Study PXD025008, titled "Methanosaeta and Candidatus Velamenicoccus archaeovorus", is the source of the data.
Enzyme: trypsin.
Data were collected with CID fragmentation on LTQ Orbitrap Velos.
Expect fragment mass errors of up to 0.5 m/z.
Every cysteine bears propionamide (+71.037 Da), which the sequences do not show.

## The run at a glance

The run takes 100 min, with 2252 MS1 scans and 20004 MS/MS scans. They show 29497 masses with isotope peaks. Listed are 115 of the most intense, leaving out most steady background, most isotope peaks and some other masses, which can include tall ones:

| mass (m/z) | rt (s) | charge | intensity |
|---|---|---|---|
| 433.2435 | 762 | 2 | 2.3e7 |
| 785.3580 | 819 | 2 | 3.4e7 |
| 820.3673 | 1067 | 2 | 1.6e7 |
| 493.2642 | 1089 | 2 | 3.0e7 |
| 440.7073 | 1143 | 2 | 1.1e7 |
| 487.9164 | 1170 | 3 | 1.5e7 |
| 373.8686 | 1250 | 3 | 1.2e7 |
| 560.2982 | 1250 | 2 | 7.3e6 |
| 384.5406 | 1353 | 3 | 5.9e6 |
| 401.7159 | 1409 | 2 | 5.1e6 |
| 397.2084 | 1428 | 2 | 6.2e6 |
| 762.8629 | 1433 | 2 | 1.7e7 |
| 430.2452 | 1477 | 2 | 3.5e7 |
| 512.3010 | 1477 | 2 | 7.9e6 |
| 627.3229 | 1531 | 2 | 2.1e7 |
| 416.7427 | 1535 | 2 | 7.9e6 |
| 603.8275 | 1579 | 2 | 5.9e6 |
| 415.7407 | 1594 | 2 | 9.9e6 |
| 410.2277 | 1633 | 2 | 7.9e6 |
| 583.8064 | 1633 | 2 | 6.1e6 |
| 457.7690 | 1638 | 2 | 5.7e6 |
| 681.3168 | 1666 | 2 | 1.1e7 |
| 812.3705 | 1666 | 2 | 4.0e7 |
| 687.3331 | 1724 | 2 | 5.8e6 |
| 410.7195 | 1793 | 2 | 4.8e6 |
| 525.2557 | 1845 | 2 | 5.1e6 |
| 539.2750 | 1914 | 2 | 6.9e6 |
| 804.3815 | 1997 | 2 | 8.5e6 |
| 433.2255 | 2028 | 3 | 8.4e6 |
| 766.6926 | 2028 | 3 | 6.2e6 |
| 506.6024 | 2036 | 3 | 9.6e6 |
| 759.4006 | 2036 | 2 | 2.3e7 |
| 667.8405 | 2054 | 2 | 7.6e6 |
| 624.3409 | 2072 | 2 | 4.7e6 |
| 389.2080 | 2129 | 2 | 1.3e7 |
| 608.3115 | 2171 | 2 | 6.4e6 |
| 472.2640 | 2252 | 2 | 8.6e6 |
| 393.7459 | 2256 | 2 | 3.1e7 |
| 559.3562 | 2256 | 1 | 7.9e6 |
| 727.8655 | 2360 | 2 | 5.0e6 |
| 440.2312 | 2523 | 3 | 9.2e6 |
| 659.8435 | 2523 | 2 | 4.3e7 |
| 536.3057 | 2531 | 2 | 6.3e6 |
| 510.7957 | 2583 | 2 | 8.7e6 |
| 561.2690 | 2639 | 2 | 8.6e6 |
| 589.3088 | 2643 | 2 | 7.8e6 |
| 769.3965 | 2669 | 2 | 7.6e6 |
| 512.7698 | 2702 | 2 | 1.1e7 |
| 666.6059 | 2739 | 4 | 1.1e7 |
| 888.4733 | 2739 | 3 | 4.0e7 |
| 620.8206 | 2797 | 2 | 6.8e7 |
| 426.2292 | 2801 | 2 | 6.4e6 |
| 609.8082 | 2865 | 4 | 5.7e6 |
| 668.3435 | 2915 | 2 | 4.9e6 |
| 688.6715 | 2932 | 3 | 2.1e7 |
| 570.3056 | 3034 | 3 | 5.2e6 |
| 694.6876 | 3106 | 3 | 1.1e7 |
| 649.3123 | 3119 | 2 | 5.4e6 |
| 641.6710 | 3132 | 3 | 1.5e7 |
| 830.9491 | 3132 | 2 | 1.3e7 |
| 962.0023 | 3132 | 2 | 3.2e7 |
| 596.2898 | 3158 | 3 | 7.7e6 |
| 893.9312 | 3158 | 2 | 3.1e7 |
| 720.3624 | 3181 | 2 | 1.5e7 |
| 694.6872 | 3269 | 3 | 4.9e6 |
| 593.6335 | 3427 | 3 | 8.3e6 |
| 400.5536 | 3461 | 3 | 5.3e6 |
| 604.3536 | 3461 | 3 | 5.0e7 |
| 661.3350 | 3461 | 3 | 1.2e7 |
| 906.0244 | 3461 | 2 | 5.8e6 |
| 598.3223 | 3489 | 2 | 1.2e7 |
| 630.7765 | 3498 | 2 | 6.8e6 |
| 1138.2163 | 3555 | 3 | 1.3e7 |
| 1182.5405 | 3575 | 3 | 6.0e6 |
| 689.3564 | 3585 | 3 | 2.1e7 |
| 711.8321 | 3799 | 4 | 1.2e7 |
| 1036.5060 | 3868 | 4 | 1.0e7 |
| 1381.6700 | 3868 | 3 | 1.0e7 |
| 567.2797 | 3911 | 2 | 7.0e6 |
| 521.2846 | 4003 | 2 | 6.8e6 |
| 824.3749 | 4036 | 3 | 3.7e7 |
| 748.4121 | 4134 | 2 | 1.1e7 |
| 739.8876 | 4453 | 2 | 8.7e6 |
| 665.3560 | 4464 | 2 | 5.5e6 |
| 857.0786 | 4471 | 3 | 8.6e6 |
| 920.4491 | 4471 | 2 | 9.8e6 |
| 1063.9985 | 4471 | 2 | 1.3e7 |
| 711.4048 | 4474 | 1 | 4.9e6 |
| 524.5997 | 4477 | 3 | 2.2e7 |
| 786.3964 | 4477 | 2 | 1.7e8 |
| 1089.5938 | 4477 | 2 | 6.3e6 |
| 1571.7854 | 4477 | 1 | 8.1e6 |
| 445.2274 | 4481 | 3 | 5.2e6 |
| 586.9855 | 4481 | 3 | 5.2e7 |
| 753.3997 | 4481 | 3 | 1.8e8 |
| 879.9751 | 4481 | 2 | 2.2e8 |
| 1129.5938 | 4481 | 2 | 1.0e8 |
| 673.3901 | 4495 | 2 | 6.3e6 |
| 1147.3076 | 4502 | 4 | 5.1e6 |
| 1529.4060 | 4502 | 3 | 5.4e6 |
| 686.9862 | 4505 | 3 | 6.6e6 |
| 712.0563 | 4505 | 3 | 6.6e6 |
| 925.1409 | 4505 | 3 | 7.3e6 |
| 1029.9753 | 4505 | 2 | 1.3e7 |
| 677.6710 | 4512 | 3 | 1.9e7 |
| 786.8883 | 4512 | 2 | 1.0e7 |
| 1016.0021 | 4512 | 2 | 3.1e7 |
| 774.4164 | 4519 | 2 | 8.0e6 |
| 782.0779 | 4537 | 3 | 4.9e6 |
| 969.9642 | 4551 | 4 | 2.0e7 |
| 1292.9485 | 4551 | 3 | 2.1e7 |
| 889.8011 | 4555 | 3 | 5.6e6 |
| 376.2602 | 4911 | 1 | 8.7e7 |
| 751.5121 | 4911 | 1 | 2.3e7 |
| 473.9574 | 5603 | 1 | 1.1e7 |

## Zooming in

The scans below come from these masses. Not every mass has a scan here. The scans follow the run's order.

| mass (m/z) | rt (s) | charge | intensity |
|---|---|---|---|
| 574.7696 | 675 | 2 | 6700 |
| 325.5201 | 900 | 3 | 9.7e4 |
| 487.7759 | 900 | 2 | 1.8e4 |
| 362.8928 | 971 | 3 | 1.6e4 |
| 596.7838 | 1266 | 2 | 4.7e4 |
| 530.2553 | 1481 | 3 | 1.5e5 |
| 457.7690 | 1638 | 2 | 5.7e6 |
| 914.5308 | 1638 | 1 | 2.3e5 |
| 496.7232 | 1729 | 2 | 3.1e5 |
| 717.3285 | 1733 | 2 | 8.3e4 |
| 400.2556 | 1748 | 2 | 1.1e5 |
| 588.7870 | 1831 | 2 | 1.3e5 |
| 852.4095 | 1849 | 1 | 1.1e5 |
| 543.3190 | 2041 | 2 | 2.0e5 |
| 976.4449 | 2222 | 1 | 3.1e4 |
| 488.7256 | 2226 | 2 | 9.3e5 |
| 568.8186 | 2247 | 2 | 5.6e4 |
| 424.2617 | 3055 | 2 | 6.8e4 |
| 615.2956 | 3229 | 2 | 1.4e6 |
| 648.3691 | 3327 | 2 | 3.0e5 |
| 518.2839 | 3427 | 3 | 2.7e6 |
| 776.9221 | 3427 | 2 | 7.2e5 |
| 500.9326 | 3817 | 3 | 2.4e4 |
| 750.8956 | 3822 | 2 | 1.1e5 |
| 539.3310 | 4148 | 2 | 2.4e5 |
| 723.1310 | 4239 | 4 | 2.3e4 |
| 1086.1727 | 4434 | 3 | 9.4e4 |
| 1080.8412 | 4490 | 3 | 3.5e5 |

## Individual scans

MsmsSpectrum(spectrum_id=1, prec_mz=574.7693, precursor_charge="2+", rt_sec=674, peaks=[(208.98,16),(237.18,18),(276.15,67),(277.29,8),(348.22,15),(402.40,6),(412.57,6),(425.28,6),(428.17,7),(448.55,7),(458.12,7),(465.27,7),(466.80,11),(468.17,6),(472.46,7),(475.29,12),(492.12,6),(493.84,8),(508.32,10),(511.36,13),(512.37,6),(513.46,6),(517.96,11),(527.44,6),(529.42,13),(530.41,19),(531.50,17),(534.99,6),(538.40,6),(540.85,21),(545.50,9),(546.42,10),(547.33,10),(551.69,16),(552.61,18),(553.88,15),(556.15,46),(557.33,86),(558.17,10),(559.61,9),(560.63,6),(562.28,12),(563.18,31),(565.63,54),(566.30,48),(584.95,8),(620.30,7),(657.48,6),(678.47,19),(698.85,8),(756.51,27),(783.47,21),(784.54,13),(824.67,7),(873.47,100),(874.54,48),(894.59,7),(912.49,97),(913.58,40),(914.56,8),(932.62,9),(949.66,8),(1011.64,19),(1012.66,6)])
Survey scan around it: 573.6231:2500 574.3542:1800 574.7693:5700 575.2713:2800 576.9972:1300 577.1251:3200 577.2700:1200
Interpreted peaks: 237.18 [b2], 276.15 [y2], 348.22 [b3-H2O], 475.29 [y4-NH3], 511.36 [b4-H2O], 512.37 [b4-H2O M+1], 529.42 [b4], 565.63 [prec-H2O^2], 620.30 [y5], 657.48 [b5], 783.47 [y6], 784.54 [y6 M+1], 873.47 [b7], 874.54 [b7 M+1], 894.59 [y7-H2O], 912.49 [y7], 913.58 [y7 M+1], 1011.64 [y8], 1012.66 [y8 M+1]
Possible peptides: {"HVEYQTDTR": "near certain, 99%"}

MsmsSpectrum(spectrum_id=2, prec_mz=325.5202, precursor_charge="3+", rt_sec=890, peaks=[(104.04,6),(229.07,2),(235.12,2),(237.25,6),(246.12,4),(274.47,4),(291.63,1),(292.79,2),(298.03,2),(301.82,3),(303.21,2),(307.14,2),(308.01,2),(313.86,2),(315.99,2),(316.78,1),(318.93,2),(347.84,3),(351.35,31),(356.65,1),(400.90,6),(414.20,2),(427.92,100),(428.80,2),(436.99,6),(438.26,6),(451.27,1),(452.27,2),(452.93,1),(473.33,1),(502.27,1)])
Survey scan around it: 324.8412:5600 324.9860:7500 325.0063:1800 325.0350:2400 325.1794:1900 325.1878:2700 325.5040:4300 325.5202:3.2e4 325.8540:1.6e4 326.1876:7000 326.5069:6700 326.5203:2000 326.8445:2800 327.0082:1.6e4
Interpreted peaks: 237.25 [y4^2], 246.12 [a2], 301.82 [y5^2], 351.35 [y6^2]
Possible peptides: {"CVVEAVKR": "near certain, 99%"}

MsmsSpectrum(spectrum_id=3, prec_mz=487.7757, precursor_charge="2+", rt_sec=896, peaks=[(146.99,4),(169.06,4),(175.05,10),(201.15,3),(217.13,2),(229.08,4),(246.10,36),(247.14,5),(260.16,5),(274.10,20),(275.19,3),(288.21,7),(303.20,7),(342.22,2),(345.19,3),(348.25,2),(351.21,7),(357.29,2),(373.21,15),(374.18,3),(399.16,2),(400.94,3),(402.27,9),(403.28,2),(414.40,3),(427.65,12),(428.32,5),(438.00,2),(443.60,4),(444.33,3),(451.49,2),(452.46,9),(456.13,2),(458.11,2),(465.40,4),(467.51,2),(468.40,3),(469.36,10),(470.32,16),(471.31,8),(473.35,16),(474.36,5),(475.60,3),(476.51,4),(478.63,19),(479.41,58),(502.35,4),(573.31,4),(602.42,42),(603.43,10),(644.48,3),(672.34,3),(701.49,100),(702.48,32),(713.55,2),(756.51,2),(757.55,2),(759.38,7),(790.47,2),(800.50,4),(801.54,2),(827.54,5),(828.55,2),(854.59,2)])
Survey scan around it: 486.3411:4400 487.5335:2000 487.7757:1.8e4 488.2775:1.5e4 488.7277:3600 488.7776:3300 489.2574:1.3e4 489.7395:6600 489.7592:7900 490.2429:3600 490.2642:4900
Interpreted peaks: 146.99 [a1], 175.05 [y1], 246.10 [a2], 274.10 [b2], 303.20 [y2], 345.19 [a3], 373.21 [b3], 374.18 [b3 M+1], 402.27 [y3], 403.28 [y3 M+1], 473.35 [y4], 474.36 [y4 M+1], 478.63 [prec-H2O^2], 502.35 [b4], 573.31 [b5], 602.42 [y5], 603.43 [y5 M+1], 672.34 [b6], 701.49 [y6], 702.48 [y6 M+1]
Possible peptides: {"CVVEAVKR": "near certain, 99%"}

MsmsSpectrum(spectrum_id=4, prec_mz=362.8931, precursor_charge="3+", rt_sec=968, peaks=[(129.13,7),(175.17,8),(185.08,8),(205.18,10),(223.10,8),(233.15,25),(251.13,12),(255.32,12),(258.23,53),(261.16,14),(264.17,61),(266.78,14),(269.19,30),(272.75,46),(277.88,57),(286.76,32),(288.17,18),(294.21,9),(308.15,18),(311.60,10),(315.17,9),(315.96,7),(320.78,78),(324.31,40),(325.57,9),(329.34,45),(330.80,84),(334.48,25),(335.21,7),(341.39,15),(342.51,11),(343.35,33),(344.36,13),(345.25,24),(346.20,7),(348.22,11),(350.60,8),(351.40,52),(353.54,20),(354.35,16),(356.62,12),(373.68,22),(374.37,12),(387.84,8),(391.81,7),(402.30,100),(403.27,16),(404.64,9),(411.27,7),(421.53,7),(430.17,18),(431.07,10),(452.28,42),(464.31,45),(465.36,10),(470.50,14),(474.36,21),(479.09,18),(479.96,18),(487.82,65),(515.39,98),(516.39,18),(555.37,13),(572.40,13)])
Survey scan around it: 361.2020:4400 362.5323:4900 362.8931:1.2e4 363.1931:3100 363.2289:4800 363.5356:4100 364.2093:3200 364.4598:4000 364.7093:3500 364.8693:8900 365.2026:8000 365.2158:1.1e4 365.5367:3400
Interpreted peaks: 129.13 [b2^2], 175.17 [y1], 258.23 [y4^2], 286.76 [b5^2], 288.17 [y2], 343.35 [b6^2], 402.30 [y3], 403.27 [y3 M+1], 479.96 [y8^2], 515.39 [y4], 516.39 [y4 M+1], 572.40 [b5]
Possible peptides: {"KKDTVLNIR": "very likely, 90%"}

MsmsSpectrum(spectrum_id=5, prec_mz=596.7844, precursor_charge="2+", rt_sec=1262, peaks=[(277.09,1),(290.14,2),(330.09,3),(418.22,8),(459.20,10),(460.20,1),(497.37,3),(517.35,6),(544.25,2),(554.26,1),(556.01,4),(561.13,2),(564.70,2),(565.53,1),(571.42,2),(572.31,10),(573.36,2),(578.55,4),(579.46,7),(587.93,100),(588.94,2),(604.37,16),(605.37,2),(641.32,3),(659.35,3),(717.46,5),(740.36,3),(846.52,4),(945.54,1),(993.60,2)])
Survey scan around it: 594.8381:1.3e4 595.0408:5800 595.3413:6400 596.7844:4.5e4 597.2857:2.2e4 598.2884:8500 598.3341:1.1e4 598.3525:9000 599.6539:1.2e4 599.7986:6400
Interpreted peaks: 330.09 [b3-NH3], 418.22 [y3], 459.20 [b4-NH3], 460.20 [b4-NH3 M+1], 497.37 [y8^2], 517.35 [y4], 572.31 [b5-NH3], 573.36 [b5-NH3 M+1], 587.93 [prec-H2O^2], 604.37 [y5], 605.37 [y5 M+1], 659.35 [b6-NH3], 717.46 [y6], 846.52 [y7], 993.60 [y8]
Possible peptides: {"QAM[Oxidation]ELSVQDR": "near certain, 99%"}

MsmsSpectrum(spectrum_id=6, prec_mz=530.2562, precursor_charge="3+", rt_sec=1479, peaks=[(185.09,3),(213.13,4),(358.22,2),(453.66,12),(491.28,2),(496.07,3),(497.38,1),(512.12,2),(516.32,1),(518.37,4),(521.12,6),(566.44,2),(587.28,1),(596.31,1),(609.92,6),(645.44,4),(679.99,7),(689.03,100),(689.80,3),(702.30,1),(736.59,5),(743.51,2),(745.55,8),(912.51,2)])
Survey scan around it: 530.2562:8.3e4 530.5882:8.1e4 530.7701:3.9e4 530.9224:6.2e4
Interpreted peaks: 185.09 [a2], 213.13 [b2], 453.66 [y12-H2O^3], 596.31 [y5], 609.92 [y10^2], 645.44 [y11^2], 679.99 [y12-H2O^2], 689.03 [y12^2], 745.55 [y13^2]
Possible peptides: {"VLSASYKDEYGNDK": "very likely, 90%"}

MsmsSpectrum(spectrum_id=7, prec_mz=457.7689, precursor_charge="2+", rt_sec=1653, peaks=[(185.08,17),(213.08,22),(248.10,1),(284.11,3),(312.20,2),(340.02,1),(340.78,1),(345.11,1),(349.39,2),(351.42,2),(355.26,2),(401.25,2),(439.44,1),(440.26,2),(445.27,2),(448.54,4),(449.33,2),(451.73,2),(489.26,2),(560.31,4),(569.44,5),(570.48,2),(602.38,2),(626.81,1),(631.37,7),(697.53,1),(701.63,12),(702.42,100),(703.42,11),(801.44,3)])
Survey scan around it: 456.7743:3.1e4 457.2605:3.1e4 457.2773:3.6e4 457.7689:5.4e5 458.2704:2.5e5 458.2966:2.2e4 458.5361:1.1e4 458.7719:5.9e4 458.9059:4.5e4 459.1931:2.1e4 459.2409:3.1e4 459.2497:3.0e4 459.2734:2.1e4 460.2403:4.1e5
Interpreted peaks: 185.08 [a2], 213.08 [b2], 284.11 [b3], 560.31 [y6], 631.37 [y7], 702.42 [y8], 703.42 [y8 M+1], 801.44 [y9]
Possible peptides: {"IVAADLAGGK": "near certain, 99%"}

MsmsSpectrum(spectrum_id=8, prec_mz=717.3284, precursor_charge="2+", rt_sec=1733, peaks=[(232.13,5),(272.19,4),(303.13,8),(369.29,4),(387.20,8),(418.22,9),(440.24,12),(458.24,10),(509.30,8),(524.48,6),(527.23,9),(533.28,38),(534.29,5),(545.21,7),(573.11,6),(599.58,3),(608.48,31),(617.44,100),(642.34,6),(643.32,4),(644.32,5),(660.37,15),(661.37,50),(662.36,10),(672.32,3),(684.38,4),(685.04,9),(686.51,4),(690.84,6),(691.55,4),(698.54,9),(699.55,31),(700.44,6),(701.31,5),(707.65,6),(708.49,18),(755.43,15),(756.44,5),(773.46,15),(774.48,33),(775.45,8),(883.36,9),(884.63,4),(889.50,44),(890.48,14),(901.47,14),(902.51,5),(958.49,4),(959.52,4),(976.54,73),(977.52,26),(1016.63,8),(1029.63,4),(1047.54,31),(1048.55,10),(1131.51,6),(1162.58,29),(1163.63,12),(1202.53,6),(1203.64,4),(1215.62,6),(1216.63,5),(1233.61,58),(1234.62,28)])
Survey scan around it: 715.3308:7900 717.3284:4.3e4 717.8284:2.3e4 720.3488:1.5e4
Interpreted peaks: 232.13 [y2], 272.19 [b3], 303.13 [y3], 369.29 [b4-H2O], 387.20 [b4], 418.22 [y4], 440.24 [b5-H2O], 458.24 [b5], 524.48 [y10^2], 527.23 [b6-H2O], 533.28 [y5], 534.29 [y5 M+1], 545.21 [b6], 608.48 [y12-H2O^2], 617.44 [y12^2], 642.34 [b7-H2O], 644.32 [y6-NH3], 660.37 [b7], 661.37 [y6], 662.36 [y6 M+1], 708.49 [prec-H2O^2], 755.43 [b8-H2O], 773.46 [b8], 774.48 [y7], 775.45 [y7 M+1], 889.50 [y8], 890.48 [y8 M+1], 901.47 [b9], 902.51 [b9 M+1], 958.49 [y9-H2O], 976.54 [y9], 977.52 [y9 M+1], 1016.63 [b10], 1029.63 [y10-H2O], 1047.54 [y10], 1048.55 [y10 M+1], 1131.51 [b11], 1162.58 [y11], 1163.63 [y11 M+1], 1202.53 [b12], 1203.64 [b12 M+1], 1215.62 [y12-H2O], 1233.61 [y12], 1234.62 [y12 M+1]
Possible peptides: {"TVADASDLQDDAGR": "near certain, 99%"}

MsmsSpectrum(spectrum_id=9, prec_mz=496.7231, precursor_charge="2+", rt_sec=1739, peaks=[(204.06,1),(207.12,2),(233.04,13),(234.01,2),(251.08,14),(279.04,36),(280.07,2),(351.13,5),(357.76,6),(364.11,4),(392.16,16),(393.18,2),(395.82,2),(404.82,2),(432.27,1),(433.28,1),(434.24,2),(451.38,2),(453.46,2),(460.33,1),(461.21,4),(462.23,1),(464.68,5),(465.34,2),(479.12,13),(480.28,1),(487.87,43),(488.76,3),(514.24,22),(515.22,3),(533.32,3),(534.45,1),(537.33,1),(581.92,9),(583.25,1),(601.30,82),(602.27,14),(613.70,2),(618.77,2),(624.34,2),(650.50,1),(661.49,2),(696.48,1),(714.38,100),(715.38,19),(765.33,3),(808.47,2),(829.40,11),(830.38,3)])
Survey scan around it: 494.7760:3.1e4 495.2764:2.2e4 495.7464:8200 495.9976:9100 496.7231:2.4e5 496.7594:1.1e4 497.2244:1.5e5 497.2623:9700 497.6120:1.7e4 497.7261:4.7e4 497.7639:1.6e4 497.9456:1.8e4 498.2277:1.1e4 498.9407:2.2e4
Interpreted peaks: 251.08 [a2], 279.04 [b2], 351.13 [y3], 357.76 [y6^2], 364.11 [a3], 392.16 [b3], 393.18 [b3 M+1], 461.21 [b4-H2O], 462.23 [b4-H2O M+1], 479.12 [b4], 480.28 [b4 M+1], 487.87 [prec-H2O^2], 514.24 [y4], 515.22 [y4 M+1], 601.30 [y5], 602.27 [y5 M+1], 714.38 [y6], 715.38 [y6 M+1], 829.40 [y7], 830.38 [y7 M+1]
Possible peptides: {"YDISYM[Oxidation]GK": "near certain, 99%"}

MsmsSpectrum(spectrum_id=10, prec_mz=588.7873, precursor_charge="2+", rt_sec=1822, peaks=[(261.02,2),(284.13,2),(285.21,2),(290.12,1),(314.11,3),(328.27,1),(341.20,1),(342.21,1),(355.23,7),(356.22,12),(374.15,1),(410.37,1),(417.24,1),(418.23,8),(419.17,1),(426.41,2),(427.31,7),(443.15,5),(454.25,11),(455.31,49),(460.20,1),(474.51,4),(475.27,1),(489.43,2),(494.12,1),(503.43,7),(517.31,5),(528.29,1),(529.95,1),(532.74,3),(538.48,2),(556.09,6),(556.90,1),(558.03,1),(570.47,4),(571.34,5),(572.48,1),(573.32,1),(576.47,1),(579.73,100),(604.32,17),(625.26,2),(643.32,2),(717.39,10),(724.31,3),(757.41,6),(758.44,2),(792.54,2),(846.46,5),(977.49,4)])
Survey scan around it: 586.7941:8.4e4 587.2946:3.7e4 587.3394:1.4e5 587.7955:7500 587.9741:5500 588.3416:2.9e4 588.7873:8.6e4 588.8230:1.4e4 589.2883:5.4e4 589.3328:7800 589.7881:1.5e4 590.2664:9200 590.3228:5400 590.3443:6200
Relative to scan 5, the neutral mass is about 15.99 Da lighter. The peaks in common include scan 5's y3, y4, y5, y6 and y7. Shifted by that mass: that scan's y8 to 977.49.
Interpreted peaks: 314.11 [b3-NH3], 418.23 [y3], 419.17 [y3 M+1], 443.15 [b4-NH3], 517.31 [y4], 579.73 [prec-H2O^2], 604.32 [y5], 717.39 [y6], 846.46 [y7], 977.49 [y8]
Possible peptides: {"QAMELSVQDR": "near certain, 99%"}

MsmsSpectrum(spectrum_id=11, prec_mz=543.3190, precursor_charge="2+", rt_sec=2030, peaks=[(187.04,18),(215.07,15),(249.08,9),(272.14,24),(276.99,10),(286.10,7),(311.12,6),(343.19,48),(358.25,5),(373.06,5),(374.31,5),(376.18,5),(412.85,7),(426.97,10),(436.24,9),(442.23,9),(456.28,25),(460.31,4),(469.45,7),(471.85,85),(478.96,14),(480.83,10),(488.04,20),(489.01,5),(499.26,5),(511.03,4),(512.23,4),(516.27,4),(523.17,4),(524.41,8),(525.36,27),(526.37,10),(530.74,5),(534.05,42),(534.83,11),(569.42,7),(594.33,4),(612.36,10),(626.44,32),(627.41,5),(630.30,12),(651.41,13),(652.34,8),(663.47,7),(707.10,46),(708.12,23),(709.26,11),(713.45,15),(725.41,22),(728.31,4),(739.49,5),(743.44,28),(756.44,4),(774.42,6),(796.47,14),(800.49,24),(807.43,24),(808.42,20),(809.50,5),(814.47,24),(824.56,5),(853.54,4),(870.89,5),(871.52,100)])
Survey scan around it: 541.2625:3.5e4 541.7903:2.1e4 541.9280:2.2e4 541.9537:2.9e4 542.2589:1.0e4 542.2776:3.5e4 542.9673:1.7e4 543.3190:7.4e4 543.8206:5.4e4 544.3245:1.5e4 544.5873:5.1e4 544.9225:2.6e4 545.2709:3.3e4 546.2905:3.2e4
Interpreted peaks: 215.07 [b2], 272.14 [y2], 286.10 [b3], 343.19 [y3], 373.06 [b4], 436.24 [y9^2], 442.23 [b5-H2O], 456.28 [y4], 460.31 [b5], 499.26 [b6-H2O], 534.05 [prec-H2O^2], 569.42 [y5], 612.36 [b7-H2O], 626.44 [y6], 627.41 [y6 M+1], 630.30 [b7], 713.45 [y7], 725.41 [b8-H2O], 743.44 [b8], 796.47 [b9-H2O], 800.49 [y8], 814.47 [b9], 853.54 [y9-H2O], 871.52 [y9]
Possible peptides: {"TIASSGILAPR": "near certain, 99%"}

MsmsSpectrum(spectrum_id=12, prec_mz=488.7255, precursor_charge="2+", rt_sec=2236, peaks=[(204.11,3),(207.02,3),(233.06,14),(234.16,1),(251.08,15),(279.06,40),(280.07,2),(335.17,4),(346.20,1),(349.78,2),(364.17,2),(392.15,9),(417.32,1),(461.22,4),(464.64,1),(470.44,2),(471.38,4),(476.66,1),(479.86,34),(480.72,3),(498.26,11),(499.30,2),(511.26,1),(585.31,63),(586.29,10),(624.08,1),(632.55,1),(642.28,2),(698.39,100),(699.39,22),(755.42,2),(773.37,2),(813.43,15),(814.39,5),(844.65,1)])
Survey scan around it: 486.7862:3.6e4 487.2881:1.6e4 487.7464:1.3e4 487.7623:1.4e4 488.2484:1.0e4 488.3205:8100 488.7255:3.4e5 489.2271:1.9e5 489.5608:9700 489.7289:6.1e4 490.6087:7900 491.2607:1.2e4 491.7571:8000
Compared with scan 9, this peptide measures about 16.00 Da lighter. Shared peaks include scan 9's b2 and b3. Shifted by that mass: that scan's y3 to 335.17, y4 to 498.26, y5 to 585.31, y6 to 698.39, y7 to 813.43.
Interpreted peaks: 204.11 [y2], 251.08 [a2], 279.06 [b2], 335.17 [y3], 364.17 [a3], 392.15 [b3], 461.22 [b4-H2O], 479.86 [prec-H2O^2], 498.26 [y4], 499.30 [y4 M+1], 585.31 [y5], 586.29 [y5 M+1], 642.28 [b5], 698.39 [y6], 699.39 [y6 M+1], 773.37 [b6], 813.43 [y7], 814.39 [y7 M+1]
Possible peptides: {"YDISYMGK": "near certain, 99%"}

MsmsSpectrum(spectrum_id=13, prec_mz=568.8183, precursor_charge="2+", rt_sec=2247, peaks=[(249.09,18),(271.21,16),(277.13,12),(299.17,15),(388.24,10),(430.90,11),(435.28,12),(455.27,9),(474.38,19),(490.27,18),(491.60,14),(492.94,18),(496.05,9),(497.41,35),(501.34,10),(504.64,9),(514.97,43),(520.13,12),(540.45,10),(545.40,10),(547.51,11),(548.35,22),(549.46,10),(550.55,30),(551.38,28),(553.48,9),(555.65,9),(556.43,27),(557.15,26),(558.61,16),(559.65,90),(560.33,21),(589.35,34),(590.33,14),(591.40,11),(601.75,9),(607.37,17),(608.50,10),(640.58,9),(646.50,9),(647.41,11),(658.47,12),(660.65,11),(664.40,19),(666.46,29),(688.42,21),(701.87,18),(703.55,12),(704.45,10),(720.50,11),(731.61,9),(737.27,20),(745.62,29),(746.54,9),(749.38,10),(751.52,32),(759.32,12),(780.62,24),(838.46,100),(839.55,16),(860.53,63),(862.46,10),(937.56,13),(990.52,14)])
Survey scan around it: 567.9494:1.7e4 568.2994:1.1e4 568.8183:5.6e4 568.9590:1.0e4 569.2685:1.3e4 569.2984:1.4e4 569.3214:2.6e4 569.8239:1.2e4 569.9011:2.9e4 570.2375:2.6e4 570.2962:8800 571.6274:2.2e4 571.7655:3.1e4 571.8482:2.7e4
Interpreted peaks: 249.09 [a2], 277.13 [b2], 430.90 [y8^2], 490.27 [y4], 548.35 [b5], 549.46 [b5 M+1], 559.65 [prec-H2O^2], 589.35 [y5], 590.33 [y5 M+1], 647.41 [b6], 688.42 [y6], 860.53 [y8]
Possible peptides: {"YITAVVEVSR": "near certain, 99%"}

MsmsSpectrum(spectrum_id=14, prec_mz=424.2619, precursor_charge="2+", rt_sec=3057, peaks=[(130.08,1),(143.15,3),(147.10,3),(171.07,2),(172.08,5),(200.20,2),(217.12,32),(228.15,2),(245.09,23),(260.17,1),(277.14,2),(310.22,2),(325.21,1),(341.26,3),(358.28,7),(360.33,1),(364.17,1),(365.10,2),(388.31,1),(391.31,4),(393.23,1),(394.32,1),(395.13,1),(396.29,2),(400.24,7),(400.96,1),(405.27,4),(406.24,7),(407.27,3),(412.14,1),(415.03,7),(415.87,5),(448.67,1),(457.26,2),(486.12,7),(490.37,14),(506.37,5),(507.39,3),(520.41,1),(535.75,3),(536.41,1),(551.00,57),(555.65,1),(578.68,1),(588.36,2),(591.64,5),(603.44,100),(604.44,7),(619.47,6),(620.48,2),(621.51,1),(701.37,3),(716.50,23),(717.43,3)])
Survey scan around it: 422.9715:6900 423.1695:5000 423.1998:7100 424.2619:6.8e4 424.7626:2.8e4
Interpreted peaks: 147.10 [y1], 217.12 [a2], 245.09 [b2], 358.28 [b3], 391.31 [y3], 490.37 [y4], 588.36 [b5], 603.44 [y5], 604.44 [y5 M+1], 701.37 [b6], 716.50 [y6], 717.43 [y6 M+1]
Possible peptides: {"MLLVMIK": "near certain, 99%"}

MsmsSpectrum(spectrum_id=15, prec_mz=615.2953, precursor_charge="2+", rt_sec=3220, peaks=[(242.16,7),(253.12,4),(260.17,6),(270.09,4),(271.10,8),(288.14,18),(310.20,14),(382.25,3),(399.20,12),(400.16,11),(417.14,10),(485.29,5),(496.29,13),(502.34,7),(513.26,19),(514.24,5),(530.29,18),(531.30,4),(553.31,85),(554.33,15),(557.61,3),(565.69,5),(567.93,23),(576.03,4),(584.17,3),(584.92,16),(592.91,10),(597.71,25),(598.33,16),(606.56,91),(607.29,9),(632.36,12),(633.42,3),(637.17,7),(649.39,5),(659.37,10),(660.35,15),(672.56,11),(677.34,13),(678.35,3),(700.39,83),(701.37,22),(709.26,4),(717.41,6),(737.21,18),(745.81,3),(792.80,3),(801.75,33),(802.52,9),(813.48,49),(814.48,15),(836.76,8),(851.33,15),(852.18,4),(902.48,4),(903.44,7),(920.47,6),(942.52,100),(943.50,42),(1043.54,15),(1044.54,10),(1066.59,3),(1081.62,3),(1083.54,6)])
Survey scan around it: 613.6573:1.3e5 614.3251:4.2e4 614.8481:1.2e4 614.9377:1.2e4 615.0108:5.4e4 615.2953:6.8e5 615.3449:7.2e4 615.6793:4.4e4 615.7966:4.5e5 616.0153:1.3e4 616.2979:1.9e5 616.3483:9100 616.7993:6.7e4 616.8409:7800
Interpreted peaks: 260.17 [a2], 270.09 [b2-H2O], 288.14 [b2], 310.20 [y2], 399.20 [b3-H2O], 417.14 [b3], 496.29 [y4], 502.34 [a4], 513.26 [b4-NH3 or y9-H2O^2], 530.29 [b4], 531.30 [b4 M+1], 553.31 [y5], 554.33 [y5 M+1], 606.56 [prec-H2O^2], 649.39 [a5], 659.37 [b5-H2O], 677.34 [b5], 678.35 [b5 M+1], 700.39 [y6], 701.37 [y6 M+1], 717.41 [b6-NH3], 813.48 [y7], 814.48 [y7 M+1], 902.48 [b8-H2O], 903.44 [b8-NH3], 920.47 [b8], 942.52 [y8], 943.50 [y8 M+1], 1043.54 [y9], 1044.54 [y9 M+1], 1083.54 [b9]
Possible peptides: {"WTELFGGEYK": "near certain, 99%"}

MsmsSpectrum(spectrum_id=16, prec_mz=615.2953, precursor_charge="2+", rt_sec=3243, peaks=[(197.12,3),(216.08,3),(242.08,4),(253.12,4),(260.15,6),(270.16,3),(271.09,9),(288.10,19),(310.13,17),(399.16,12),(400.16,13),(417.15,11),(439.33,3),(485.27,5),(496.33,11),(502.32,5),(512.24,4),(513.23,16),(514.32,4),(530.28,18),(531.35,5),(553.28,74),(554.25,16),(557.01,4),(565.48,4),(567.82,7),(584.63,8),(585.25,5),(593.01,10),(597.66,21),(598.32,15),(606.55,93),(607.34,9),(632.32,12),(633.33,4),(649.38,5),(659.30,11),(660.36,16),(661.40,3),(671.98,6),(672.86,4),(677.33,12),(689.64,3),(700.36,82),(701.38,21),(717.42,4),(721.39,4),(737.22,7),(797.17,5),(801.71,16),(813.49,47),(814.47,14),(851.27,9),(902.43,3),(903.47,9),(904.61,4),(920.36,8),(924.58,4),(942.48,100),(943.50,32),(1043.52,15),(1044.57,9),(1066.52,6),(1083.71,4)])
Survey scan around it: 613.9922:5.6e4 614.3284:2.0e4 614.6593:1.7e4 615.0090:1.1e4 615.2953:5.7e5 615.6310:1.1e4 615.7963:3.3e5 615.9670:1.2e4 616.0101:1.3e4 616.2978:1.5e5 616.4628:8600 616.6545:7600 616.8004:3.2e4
The same precursor as scan 15 and at about the same time. Shared peaks include that scan's b8, y2, y4, y5, y6, y7, y8 and y9.
Interpreted peaks: 260.15 [a2], 270.16 [b2-H2O], 271.09 [b2-NH3], 288.10 [b2], 310.13 [y2], 399.16 [b3-H2O], 400.16 [b3-NH3], 417.15 [b3], 439.33 [y3], 496.33 [y4], 502.32 [a4], 512.24 [b4-H2O], 513.23 [b4-NH3 or y9-H2O^2], 530.28 [b4], 531.35 [b4 M+1], 553.28 [y5], 554.25 [y5 M+1], 606.55 [prec-H2O^2], 649.38 [a5], 659.30 [b5-H2O], 677.33 [b5], 700.36 [y6], 701.38 [y6 M+1], 813.49 [y7], 814.47 [y7 M+1], 902.43 [b8-H2O], 920.36 [b8], 924.58 [y8-H2O], 942.48 [y8], 943.50 [y8 M+1], 1043.52 [y9], 1044.57 [y9 M+1], 1066.52 [b9-NH3]
Possible peptides: {"WTELFGGEYK": "near certain, 99%"}

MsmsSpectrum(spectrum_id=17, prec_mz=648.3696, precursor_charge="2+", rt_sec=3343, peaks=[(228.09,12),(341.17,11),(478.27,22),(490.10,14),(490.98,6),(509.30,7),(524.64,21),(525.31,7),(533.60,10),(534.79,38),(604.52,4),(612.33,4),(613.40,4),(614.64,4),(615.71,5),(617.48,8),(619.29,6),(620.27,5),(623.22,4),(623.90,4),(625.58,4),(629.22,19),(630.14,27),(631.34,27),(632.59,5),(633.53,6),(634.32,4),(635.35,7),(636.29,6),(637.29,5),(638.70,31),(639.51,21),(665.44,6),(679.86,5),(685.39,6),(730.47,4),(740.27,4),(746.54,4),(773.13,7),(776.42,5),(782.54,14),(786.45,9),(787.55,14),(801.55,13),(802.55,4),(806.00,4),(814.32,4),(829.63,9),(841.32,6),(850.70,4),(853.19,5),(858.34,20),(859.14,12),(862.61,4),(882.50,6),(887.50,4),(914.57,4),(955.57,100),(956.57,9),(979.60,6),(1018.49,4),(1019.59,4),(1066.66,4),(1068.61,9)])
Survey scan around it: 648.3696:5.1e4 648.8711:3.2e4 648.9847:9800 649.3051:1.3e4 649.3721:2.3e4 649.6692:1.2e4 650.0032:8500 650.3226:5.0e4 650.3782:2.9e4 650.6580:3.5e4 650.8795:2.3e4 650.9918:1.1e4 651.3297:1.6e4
Interpreted peaks: 228.09 [b2], 341.17 [b3], 478.27 [y9^2], 509.30 [b5], 534.79 [y10^2], 613.40 [y5-H2O], 631.34 [y5], 665.44 [b7], 730.47 [y6], 787.55 [y7], 858.34 [y8], 955.57 [y9], 956.57 [y9 M+1], 1068.61 [y10]
Possible peptides: {"LNLPAGVDVEIR": "near certain, 99%"}

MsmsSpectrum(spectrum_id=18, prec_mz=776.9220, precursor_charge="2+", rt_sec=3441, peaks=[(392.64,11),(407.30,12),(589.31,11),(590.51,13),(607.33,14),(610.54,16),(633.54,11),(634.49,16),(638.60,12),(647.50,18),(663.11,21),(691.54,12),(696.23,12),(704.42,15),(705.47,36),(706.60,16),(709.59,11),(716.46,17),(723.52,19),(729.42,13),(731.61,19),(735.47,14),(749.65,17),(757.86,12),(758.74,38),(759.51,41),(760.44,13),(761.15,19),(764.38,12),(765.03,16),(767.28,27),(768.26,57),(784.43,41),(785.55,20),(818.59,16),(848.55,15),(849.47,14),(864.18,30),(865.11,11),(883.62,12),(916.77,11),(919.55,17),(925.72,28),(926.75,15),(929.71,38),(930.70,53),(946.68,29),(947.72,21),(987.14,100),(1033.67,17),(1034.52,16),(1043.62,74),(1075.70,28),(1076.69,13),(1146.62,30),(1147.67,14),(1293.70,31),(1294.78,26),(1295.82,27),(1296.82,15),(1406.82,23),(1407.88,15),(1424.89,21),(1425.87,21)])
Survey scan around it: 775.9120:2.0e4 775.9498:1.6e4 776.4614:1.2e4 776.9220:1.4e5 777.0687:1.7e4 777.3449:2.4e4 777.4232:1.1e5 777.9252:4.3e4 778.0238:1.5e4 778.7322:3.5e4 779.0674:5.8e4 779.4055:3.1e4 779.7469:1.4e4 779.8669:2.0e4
Interpreted peaks: 407.30 [y3], 589.31 [b5-H2O], 607.33 [b5], 634.49 [y5], 705.47 [y6], 706.60 [y6 M+1], 735.47 [b6], 768.26 [prec-H2O^2], 818.59 [y7], 848.55 [b7], 919.55 [b8], 946.68 [y8], 947.72 [y8 M+1], 1033.67 [b9], 1075.70 [y9], 1076.69 [y9 M+1], 1146.62 [b10], 1147.67 [b10 M+1], 1293.70 [b11], 1294.78 [b11 M+1], 1295.82 [y11], 1296.82 [y11 M+1], 1406.82 [b12], 1407.88 [b12 M+1], 1424.89 [y12], 1425.87 [y12 M+1]
Possible peptides: {"KEGYEQIANIFIK": "near certain, 99%"}

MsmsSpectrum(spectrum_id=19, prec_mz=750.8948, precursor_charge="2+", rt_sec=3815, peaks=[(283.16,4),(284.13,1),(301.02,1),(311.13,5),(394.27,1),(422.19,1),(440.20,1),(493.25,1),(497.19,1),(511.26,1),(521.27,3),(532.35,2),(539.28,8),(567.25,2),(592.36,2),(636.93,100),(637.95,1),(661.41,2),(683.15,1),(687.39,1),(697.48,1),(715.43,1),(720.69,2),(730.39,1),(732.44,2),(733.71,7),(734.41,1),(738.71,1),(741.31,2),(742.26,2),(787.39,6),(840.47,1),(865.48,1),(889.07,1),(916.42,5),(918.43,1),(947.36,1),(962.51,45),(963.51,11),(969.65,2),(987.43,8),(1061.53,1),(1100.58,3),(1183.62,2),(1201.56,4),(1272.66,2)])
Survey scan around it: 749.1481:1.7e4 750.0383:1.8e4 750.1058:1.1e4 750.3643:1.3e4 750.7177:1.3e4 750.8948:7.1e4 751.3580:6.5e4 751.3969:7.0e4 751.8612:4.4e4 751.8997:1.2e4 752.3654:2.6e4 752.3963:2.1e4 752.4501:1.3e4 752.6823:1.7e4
Interpreted peaks: 521.27 [b6-H2O], 532.35 [y4], 539.28 [b6], 636.93 [y12^2], 661.41 [y5], 840.47 [b9], 962.51 [y8], 963.51 [y8 M+1], 1100.58 [y10-H2O]
Possible peptides: {"EVPGGVPGFEPFIR": "very likely, 90%"}

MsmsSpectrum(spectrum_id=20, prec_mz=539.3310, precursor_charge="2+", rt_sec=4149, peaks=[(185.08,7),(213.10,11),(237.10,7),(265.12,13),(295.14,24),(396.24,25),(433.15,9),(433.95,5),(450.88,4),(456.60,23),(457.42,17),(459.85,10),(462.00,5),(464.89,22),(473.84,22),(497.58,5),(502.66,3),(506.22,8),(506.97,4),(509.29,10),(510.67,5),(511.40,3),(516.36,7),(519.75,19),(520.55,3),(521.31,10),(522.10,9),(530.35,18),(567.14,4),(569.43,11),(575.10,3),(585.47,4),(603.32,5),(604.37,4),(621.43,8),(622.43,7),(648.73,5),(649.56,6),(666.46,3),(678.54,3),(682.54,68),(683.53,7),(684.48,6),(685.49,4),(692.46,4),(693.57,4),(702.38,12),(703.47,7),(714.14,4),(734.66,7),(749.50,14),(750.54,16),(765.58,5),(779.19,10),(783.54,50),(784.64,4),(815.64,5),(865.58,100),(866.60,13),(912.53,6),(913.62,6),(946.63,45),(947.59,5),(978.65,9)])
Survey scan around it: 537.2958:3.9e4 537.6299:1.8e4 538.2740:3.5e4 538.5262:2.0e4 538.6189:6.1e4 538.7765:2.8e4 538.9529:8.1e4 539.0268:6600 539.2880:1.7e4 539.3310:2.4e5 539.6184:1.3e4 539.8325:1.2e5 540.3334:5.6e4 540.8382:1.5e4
Interpreted peaks: 213.10 [b2], 295.14 [y2], 396.24 [y3], 473.84 [b8^2], 509.29 [y4], 530.35 [prec-H2O^2], 569.43 [b5], 682.54 [b6], 683.53 [b6 M+1], 750.54 [y6], 765.58 [b7-H2O], 783.54 [b7], 784.64 [b7 M+1], 865.58 [y7], 866.60 [y7 M+1], 946.63 [b8], 947.59 [b8 M+1], 978.65 [y8]
Possible peptides: {"VLDKILTYL": "near certain, 99%"}

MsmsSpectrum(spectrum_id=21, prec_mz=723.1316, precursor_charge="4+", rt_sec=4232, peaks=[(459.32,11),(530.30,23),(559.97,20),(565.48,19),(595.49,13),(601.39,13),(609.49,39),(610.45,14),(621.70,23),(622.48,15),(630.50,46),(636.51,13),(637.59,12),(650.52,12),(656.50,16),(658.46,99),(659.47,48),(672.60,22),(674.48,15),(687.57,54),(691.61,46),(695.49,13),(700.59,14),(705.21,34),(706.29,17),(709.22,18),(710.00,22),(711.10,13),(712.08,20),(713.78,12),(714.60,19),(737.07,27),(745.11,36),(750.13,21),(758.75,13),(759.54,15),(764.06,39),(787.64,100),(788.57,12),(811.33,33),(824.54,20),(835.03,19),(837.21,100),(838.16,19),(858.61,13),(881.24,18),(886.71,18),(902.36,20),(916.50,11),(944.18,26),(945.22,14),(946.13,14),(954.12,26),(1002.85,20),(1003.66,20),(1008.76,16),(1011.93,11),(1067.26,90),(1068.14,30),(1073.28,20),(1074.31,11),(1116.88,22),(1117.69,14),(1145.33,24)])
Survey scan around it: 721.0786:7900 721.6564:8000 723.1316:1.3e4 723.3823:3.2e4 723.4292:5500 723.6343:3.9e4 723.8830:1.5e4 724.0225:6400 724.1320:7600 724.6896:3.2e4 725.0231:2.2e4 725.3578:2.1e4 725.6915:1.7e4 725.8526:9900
Interpreted peaks: 459.32 [y5], 530.30 [y6], 559.97 [b10^2], 565.48 [y12^2], 601.39 [y7], 609.49 [b11^2], 658.46 [y8], 659.47 [y8 M+1], 674.48 [b6], 687.57 [y14^2], 737.07 [y15^2], 745.11 [b20^3 or b7], 764.06 [b21^3], 787.64 [y16^2], 811.33 [b23^3], 824.54 [b15^2], 837.21 [y17^2], 881.24 [b16^2], 886.71 [y18^2], 944.18 [y19^2], 1008.76 [y20^2], 1067.26 [b19^2], 1073.28 [y21^2], 1116.88 [b20^2], 1145.33 [b21^2]
Possible peptides: {"NKGFQVAEEDVVTVMLEDKVGAAAAVAK": "near certain, 99%"}

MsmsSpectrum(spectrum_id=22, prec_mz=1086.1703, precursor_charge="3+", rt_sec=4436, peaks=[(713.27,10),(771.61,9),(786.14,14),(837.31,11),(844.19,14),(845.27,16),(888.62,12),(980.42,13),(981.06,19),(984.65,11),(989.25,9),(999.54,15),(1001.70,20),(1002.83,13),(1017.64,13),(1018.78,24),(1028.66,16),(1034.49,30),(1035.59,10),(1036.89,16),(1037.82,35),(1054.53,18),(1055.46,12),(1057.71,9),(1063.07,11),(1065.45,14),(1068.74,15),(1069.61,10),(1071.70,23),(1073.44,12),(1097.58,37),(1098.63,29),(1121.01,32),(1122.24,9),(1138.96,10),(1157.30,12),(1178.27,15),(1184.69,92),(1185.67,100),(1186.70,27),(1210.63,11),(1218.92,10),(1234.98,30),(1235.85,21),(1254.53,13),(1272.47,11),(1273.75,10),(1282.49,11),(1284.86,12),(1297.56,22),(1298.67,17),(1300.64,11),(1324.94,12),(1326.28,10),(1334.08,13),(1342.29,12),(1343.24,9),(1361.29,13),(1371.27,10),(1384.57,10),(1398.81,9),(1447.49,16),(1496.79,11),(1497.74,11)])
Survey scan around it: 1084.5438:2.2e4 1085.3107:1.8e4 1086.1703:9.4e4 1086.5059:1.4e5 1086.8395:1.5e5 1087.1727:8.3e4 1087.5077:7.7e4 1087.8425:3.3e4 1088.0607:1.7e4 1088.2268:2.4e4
Interpreted peaks: 837.31 [y7], 888.62 [b9], 980.42 [b18^2], 999.54 [b10-H2O], 1017.64 [b10], 1018.78 [y17^2], 1097.58 [y9], 1098.63 [y9 M+1], 1184.69 [y10], 1210.63 [b22^2], 1297.56 [y11], 1298.67 [y11 M+1], 1496.79 [b14], 1497.74 [b14 M+1]
Possible peptides: {"STATTLDVVEGM[Oxidation]QFDQGYLSPYFVTDAER": "very likely, 90%"}

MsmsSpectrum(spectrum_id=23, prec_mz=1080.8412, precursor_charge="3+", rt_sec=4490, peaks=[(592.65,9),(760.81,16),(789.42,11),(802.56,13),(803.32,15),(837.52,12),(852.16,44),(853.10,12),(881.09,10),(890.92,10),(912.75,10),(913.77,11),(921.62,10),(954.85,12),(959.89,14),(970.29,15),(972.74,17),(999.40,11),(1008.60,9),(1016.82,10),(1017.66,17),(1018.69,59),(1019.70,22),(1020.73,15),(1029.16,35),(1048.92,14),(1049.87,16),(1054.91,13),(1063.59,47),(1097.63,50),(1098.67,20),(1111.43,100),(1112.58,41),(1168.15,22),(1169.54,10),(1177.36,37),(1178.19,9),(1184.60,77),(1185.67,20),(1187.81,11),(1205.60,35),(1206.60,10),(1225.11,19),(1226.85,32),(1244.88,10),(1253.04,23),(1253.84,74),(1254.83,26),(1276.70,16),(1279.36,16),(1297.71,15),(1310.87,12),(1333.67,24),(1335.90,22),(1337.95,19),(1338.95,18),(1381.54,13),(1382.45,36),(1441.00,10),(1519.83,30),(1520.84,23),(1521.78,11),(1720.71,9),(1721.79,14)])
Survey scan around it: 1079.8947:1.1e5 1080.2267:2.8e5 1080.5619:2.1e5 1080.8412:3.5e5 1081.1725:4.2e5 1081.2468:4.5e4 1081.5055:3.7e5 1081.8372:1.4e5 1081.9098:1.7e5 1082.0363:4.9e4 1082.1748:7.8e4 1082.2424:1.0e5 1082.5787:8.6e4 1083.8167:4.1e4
Compared with scan 22, the neutral mass is about 15.99 Da lighter. Shared peaks include that scan's b10, y7, y9, y10, y11 and y17^2. Moved by the same mass, divided by the ion's charge: that scan's b18^2 to 972.74.
Interpreted peaks: 789.42 [b8], 837.52 [y7], 881.09 [y15^2], 890.92 [b17^2], 954.85 [y16^2], 972.74 [b18^2], 1017.66 [b10], 1018.69 [y17^2], 1029.16 [b19^2], 1063.59 [b20-H2O^2], 1097.63 [y9], 1098.67 [y9 M+1], 1177.36 [y20^2], 1184.60 [y10], 1185.67 [y10 M+1], 1205.60 [b12], 1206.60 [b12 M+1], 1226.85 [y21^2], 1297.71 [y11], 1333.67 [b13 or y23^2], 1441.00 [y25^2]
Possible peptides: {"STATTLDVVEGMQFDQGYLSPYFVTDAER": "very likely, 90%"}

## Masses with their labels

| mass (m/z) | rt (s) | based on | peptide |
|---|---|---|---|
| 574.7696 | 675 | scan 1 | HVEYQTDTR |
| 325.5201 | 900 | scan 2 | CVVEAVKR |
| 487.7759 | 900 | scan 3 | CVVEAVKR |
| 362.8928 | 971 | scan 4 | KKDTVLNIR |
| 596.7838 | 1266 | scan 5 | QAM[Oxidation]ELSVQDR |
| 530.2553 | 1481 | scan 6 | VLSASYKDEYGNDK |
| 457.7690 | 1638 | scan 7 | IVAADLAGGK |
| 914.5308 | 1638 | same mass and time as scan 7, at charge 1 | IVAADLAGGK |
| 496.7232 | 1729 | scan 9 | YDISYM[Oxidation]GK |
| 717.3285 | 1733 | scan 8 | TVADASDLQDDAGR |
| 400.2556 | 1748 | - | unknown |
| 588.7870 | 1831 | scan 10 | QAMELSVQDR |
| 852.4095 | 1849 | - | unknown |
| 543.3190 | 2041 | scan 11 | TIASSGILAPR |
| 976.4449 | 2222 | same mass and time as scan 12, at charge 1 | YDISYMGK |
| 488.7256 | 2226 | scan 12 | YDISYMGK |
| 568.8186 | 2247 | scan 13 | YITAVVEVSR |
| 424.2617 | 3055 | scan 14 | MLLVMIK |
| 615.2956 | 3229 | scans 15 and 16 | WTELFGGEYK |
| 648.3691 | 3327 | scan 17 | LNLPAGVDVEIR |
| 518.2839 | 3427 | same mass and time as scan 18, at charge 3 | KEGYEQIANIFIK |
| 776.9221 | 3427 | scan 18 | KEGYEQIANIFIK |
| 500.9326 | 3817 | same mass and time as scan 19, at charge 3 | EVPGGVPGFEPFIR |
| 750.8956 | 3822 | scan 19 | EVPGGVPGFEPFIR |
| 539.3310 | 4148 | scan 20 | VLDKILTYL |
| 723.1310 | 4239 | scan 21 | NKGFQVAEEDVVTVMLEDKVGAAAAVAK |
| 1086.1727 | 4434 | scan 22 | STATTLDVVEGM[Oxidation]QFDQGYLSPYFVTDAER |
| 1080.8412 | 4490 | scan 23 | STATTLDVVEGMQFDQGYLSPYFVTDAER |